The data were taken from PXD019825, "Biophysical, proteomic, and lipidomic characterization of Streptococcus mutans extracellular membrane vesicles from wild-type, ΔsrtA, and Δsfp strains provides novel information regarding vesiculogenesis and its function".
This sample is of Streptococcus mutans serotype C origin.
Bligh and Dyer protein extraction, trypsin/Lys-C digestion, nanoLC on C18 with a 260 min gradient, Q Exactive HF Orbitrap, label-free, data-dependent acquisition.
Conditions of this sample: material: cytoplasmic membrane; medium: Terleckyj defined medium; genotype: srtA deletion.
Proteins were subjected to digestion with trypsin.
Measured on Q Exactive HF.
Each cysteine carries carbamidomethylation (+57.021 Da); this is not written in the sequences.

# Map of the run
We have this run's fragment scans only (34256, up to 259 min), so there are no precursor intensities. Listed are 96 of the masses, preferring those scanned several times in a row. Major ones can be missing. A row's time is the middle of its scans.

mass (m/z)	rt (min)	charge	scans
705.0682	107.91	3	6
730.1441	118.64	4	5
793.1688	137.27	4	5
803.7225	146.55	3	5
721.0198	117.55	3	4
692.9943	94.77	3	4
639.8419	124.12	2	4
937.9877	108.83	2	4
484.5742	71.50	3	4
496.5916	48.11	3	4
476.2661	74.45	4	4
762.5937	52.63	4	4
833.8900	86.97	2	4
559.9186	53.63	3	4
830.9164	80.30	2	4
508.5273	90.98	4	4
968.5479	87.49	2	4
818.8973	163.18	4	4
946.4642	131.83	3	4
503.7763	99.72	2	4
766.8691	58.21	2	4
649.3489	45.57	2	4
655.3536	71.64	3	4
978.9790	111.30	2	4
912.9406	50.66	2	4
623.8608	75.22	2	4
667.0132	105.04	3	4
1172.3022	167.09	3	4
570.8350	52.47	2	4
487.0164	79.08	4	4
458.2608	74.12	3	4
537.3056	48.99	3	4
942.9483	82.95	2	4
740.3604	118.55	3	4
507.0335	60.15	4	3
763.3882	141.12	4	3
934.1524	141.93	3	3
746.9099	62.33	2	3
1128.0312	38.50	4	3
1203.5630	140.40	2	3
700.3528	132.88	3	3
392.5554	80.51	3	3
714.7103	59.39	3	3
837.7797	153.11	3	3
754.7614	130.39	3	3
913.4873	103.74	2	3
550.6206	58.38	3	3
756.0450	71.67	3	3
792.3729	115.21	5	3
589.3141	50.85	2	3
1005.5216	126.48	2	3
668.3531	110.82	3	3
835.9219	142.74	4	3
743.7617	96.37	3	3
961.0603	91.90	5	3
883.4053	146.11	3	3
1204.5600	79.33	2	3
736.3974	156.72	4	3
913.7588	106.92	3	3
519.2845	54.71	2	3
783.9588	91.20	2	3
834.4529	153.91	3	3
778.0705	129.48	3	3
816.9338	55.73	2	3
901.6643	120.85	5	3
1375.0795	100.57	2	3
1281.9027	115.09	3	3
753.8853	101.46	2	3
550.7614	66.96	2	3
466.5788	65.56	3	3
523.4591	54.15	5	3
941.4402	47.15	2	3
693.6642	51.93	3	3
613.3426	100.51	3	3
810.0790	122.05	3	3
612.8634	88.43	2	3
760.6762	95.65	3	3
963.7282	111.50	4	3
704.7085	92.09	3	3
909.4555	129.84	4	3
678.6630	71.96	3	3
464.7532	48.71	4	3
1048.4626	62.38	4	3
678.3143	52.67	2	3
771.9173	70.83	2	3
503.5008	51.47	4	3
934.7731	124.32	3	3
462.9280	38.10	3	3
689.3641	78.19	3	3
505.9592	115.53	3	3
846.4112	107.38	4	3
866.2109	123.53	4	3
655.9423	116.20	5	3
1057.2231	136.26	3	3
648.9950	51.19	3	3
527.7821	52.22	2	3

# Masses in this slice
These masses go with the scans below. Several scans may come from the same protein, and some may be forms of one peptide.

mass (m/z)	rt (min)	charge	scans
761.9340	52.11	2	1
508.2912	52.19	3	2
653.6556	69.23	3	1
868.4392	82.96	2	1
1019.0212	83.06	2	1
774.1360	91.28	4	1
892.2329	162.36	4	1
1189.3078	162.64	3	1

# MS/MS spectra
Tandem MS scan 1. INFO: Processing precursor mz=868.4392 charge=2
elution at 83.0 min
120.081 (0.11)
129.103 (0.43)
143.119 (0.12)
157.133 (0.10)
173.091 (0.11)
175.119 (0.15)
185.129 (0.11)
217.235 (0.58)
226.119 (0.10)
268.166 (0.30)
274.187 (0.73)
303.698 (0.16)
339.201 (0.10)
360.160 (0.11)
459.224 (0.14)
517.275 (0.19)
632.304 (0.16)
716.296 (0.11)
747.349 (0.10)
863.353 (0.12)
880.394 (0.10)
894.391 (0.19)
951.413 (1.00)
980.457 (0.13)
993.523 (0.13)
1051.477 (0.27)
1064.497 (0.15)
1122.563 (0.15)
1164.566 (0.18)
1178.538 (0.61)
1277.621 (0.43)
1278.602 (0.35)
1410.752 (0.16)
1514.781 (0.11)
Match: IDMVILATESSVDQSK - probable
From: Hydroxymethylglutaryl-CoA synthase (IGS65_003480, A0AAX1K430)
Matched peaks: y9 = 980.457 | y10 = 1051.477 | y11 = 1164.566 | b3 = 360.160 | b4 = 459.224 | y1-18 = 129.103
Another precursor seems to contribute: LATATVNLGFDDQDVR, 2+, precursor 867.94. Ions: y1 = 175.119 | b2 = 185.129 | y2 = 274.187 | y7 = 894.391 | y8 = 951.413 | y9 = 1064.497 | y10 = 1178.538

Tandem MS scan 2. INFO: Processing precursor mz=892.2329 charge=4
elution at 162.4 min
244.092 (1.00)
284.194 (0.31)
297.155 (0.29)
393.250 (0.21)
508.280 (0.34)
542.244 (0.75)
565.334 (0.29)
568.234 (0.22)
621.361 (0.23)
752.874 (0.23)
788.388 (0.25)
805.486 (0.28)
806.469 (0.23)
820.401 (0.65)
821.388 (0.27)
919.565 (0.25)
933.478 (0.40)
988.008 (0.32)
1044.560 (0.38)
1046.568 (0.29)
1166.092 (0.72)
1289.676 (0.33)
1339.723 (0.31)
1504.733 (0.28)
Match: GLLLNALSIAPITDDVVTLAAGSANEILTAEDKEK - uncertain
From: Hydroxymethylglutaryl-CoA synthase (IGS65_003480, A0AAX1K430), if the peptide is right
Matched peaks: y7 = 820.401 | y8 = 933.478 | y9 = 1046.568 | y14 = 1504.733 | y14^2 = 752.874 | y15^2 = 788.388 | b3 = 284.194 | b6-17 = 565.334 | internal-PITDD = 542.244

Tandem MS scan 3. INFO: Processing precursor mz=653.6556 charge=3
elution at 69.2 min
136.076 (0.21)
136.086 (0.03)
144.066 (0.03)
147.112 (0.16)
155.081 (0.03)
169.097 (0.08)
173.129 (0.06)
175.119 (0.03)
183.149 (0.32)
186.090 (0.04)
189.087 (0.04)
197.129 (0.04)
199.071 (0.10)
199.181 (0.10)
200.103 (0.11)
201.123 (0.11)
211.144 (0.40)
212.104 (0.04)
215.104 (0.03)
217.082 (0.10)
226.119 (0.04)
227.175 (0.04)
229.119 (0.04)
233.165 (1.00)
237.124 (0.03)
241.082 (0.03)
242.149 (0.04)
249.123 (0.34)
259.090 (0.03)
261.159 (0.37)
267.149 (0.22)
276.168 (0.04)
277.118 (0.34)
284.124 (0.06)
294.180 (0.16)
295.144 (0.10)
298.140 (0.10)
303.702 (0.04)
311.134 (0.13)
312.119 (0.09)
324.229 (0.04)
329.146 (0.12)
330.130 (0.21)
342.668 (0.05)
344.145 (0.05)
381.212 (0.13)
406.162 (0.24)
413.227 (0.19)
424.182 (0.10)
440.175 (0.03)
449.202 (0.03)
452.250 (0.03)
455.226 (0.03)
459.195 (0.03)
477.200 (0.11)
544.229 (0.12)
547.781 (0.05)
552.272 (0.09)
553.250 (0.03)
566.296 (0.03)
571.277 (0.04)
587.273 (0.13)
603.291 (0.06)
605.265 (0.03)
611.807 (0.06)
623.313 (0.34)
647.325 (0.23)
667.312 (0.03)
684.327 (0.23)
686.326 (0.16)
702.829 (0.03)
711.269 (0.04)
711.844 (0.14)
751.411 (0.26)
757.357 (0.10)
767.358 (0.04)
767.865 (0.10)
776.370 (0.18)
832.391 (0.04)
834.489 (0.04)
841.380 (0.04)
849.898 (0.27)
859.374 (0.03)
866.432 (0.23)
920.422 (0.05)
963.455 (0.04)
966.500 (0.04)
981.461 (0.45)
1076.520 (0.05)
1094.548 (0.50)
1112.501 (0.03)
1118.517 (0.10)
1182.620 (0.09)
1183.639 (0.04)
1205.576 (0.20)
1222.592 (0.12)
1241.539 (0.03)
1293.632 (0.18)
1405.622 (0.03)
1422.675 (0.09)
Match: IFFEEAQLDDKGNASFK - secure
From: Hydroxymethylglutaryl-CoA synthase (IGS65_003480, A0AAX1K430)
Matched peaks: y1 = 147.112 | y2 = 294.180 | y3 = 381.212 | y4 = 452.250 | y5 = 566.296 | y6 = 623.313 | y7 = 751.411 | y8 = 866.432 | y9 = 981.461 | y10 = 1094.548 | y10^2 = 547.781 | y11 = 1222.592 | y11^2 = 611.807 | y12 = 1293.632 | y12^2 = 647.325 | y13 = 1422.675 | y13^2 = 711.844 | y14^2 = 776.370 | y15^2 = 849.898 | b2 = 261.159 | y2-18 = 276.168 | y9-18 = 963.455 | y10-18 = 1076.520 | y11-17 = 1205.576 | y11-17^2 = 603.291 | y13-18^2 = 702.829 | y14-18^2 = 767.358 | y14-17^2 = 767.865 | y15-17^2 = 841.380 | a2 = 233.165 | internal-AQ = 200.103 | internal-LD-28 = 201.123 | internal-LD = 229.119 | internal-EE-18 = 241.082 | internal-QL = 242.149 | internal-FE-28 = 249.123 | internal-EE = 259.090 | internal-FF-28 = 267.149 | internal-FE = 277.118 | internal-FF = 295.144 | internal-EAQ-18 = 311.134 | internal-EEA-18 = 312.119 | internal-EAQ = 329.146 | internal-EEA = 330.130 | internal-LDD = 344.145 | internal-FEE = 406.162 | internal-FEEA = 477.200

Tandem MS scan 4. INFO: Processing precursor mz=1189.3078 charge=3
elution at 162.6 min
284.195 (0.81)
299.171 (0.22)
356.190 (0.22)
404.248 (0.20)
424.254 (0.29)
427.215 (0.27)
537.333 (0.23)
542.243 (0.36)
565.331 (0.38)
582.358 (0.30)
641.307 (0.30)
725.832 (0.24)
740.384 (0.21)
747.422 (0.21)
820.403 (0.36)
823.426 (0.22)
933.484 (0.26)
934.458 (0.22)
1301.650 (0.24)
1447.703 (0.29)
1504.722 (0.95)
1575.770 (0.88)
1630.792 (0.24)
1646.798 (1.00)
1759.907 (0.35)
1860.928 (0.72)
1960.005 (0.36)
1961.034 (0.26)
Match: GLLLNALSIAPITDDVVTLAAGSANEILTAEDKEK - probable
From: Hydroxymethylglutaryl-CoA synthase (IGS65_003480, A0AAX1K430)
Matched peaks: y3 = 404.248 | y7 = 820.403 | y8 = 933.484 | y13 = 1447.703 | y14 = 1504.722 | y15 = 1575.770 | y16 = 1646.798 | y17 = 1759.907 | y18 = 1860.928 | y19 = 1960.005 | b3 = 284.195 | b6 = 582.358 | b6-17 = 565.331 | internal-LNA = 299.171 | internal-PITD = 427.215 | internal-PITDD = 542.243 | internal-PITDDV = 641.307

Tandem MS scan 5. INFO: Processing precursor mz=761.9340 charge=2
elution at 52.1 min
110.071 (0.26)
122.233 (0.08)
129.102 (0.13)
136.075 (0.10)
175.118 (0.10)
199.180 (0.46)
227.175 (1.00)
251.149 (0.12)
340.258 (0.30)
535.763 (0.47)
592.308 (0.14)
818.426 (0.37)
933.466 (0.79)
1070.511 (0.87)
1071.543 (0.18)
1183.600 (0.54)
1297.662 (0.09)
Match: ILILHDETLAQTR - secure
From: Hydroxymethylglutaryl-CoA synthase (IGS65_003480, A0AAX1K430)
Matched peaks: y1 = 175.118 | y7 = 818.426 | y8 = 933.466 | y9 = 1070.511 | y9^2 = 535.763 | y10 = 1183.600 | y10^2 = 592.308 | b2 = 227.175 | b3 = 340.258 | a2 = 199.180 | internal-LH = 251.149 | imm H = 110.071

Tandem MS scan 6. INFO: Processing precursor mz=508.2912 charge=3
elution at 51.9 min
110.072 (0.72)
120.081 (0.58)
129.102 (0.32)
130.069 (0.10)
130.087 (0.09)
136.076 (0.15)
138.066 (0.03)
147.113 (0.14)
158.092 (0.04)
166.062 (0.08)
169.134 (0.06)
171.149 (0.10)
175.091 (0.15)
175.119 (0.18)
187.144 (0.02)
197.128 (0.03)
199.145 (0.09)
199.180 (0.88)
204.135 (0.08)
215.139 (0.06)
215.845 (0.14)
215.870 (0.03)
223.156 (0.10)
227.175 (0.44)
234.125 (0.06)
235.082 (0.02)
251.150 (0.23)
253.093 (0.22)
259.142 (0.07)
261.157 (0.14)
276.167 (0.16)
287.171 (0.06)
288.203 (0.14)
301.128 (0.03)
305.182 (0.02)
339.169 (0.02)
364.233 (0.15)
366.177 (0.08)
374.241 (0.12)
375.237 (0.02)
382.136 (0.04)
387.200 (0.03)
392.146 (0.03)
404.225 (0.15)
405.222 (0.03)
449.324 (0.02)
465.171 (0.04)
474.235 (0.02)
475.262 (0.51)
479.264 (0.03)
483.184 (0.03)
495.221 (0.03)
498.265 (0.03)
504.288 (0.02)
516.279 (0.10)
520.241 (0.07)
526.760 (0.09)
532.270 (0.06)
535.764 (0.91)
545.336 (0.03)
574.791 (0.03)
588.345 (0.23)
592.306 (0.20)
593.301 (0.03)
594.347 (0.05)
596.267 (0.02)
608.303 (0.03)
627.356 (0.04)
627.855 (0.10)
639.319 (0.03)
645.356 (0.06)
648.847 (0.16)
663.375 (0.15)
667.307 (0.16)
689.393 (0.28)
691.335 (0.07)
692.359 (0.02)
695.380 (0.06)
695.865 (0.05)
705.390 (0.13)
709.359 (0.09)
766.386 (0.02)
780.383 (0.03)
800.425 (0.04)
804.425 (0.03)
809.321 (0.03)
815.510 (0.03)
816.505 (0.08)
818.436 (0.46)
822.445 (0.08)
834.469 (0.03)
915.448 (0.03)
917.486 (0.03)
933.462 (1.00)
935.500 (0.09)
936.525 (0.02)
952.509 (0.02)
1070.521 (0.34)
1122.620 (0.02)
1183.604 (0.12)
Same neutral mass as scan 5, at another charge and at about the same time. The peaks in common include that scan's b2, y1, y7, y8, y9, y9^2, y10 and y10^2.
Match: ILILHDETLAQTR - secure
From: Hydroxymethylglutaryl-CoA synthase (IGS65_003480, A0AAX1K430)
Matched peaks: y1 = 175.119 | y2 = 276.167 | y3 = 404.225 | y4 = 475.262 | y5 = 588.345 | y6 = 689.393 | y7 = 818.436 | y8 = 933.462 | y9 = 1070.521 | y9^2 = 535.764 | y10 = 1183.604 | y10^2 = 592.306 | y11^2 = 648.847 | y12^2 = 705.390 | b2 = 227.175 | b7 = 834.469 | y1-17 = 158.092 | y2-17 = 259.142 | y3-17 = 387.200 | y7-18 = 800.425 | y8-18 = 915.448 | y9-18^2 = 526.760 | a2 = 199.180 | internal-TL-28 = 187.144 | internal-TL-18 = 197.128 | internal-TL = 215.139 | internal-LH-28 = 223.156 | internal-LH = 251.150 | internal-HD = 253.093 | internal-ILH = 364.233 | internal-LHD = 366.177 | internal-HDE = 382.136 | internal-ILHD = 479.264 | internal-HDET = 483.184 | internal-LHDE = 495.221 | imm H = 110.072

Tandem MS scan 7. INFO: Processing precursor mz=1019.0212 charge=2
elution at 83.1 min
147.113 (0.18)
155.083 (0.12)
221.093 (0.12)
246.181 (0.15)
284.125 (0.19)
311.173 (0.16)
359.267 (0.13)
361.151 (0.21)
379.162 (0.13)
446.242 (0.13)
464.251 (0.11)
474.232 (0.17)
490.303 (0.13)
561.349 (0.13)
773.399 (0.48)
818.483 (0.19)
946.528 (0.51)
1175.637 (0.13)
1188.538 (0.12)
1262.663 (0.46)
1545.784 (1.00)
Match: YGIGTPGESTQGAGSIAMLVK - secure
From: Hydroxymethylglutaryl-CoA synthase (IGS65_003480, A0AAX1K430)
Matched peaks: y1 = 147.113 | y2 = 246.181 | y3 = 359.267 | y4 = 490.303 | y5 = 561.349 | y8 = 818.483 | y10 = 946.528 | y12 = 1175.637 | y13 = 1262.663 | y16 = 1545.784 | y16^2 = 773.399 | b2 = 221.093 | b5-18 = 474.232 | internal-PG = 155.083 | internal-PGE = 284.125

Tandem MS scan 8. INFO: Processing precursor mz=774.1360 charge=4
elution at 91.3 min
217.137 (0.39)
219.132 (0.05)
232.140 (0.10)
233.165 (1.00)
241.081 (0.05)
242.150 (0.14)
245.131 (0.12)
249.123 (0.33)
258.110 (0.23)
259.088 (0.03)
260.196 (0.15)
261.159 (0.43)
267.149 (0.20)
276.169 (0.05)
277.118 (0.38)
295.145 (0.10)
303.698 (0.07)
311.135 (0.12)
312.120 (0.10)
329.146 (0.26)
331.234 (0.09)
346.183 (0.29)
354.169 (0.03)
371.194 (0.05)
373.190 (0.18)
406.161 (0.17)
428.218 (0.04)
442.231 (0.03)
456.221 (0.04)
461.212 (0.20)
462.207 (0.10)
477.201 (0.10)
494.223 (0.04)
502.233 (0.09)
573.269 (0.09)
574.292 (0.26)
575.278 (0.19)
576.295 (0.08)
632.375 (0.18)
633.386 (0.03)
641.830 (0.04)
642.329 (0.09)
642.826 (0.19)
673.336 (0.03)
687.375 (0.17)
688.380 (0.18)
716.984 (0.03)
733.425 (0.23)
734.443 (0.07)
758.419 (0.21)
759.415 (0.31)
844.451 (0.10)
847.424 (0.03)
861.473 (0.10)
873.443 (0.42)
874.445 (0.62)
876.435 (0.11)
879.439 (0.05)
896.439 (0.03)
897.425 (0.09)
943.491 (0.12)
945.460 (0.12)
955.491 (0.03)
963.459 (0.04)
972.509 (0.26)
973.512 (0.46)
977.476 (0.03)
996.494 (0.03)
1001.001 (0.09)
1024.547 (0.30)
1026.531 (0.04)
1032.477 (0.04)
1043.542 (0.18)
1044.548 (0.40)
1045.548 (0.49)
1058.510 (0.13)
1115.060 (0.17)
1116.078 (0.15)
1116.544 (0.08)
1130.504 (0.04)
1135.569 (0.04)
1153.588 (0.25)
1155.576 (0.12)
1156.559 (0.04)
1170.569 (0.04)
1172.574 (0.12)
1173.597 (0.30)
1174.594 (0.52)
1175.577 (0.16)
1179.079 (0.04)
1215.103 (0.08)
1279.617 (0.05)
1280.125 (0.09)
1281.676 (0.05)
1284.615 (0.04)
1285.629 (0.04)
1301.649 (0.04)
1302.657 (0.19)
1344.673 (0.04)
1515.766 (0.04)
Relative to scan 3, this peptide measures about 1134.57 Da heavier. Recurring here: scan 3's b2. Shifted by that mass, divided by the ion's charge: that scan's y1 to 1281.676 (y11 here), y3 to 1515.766 (y13 here), y10^2 to 1115.060 (y20^2 here), y11^2 to 1179.079 (y21^2 here).
Match: IFFEEAQLDDKGNASFKEYQTGPFALK - secure
From: Hydroxymethylglutaryl-CoA synthase (IGS65_003480, A0AAX1K430)
Matched peaks: y2 = 260.196 | y3 = 331.234 | y6 = 632.375 | y7 = 733.425 | y8 = 861.473 | y9 = 1024.547 | y10 = 1153.588 | y11 = 1281.676 | y13 = 1515.766 | y16^2 = 879.439 | y17^2 = 943.491 | y18^2 = 1001.001 | y19^2 = 1058.510 | y20^2 = 1115.060 | y21^2 = 1179.079 | b2 = 261.159 | b25^3 = 945.460 | y8-17 = 844.451 | y10-18 = 1135.569 | y21-17^2 = 1170.569 | a2 = 233.165 | internal-EAQ-18 = 311.135 | internal-EAQ = 329.146 | internal-FEE = 406.161 | internal-EAQL = 442.231
Another precursor seems to contribute: MLQEAVDALIDNGR, 2+, precursor 772.89. Ions: y2 = 232.140 | b2 = 245.131 | y3 = 346.183 | b3 = 373.190 | y4 = 461.212 | b4 = 502.233 | b5 = 573.269 | y5 = 574.292 | y6 = 687.375 | y8 = 873.443 | y9 = 972.509 | y10 = 1043.542

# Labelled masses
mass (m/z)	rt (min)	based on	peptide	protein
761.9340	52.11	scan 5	ILILHDETLAQTR	Hydroxymethylglutaryl-CoA synthase (A0AAX1K430)
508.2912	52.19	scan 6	ILILHDETLAQTR	Hydroxymethylglutaryl-CoA synthase (A0AAX1K430)
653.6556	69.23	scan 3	IFFEEAQLDDKGNASFK	Hydroxymethylglutaryl-CoA synthase (A0AAX1K430)
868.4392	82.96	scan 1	IDMVILATESSVDQSK	Hydroxymethylglutaryl-CoA synthase (A0AAX1K430)
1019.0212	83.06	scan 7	YGIGTPGESTQGAGSIAMLVK	Hydroxymethylglutaryl-CoA synthase (A0AAX1K430)
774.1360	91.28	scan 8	IFFEEAQLDDKGNASFKEYQTGPFALK	Hydroxymethylglutaryl-CoA synthase (A0AAX1K430)
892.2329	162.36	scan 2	GLLLNALSIAPITDDVVTLAAGSANEILTAEDKEK (uncertain)	Hydroxymethylglutaryl-CoA synthase (A0AAX1K430), if the peptide is right
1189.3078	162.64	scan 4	GLLLNALSIAPITDDVVTLAAGSANEILTAEDKEK	Hydroxymethylglutaryl-CoA synthase (A0AAX1K430)

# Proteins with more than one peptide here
- Scans 1, 3, 4, 5, 6, 7 and 8: 6 peptides of Hydroxymethylglutaryl-CoA synthase (IGS65_003480, A0AAX1K430). These scans cover residues 36-86, 143-163, 168-180 and 350-376 of its 391 residues. Scan 2 may belong here too.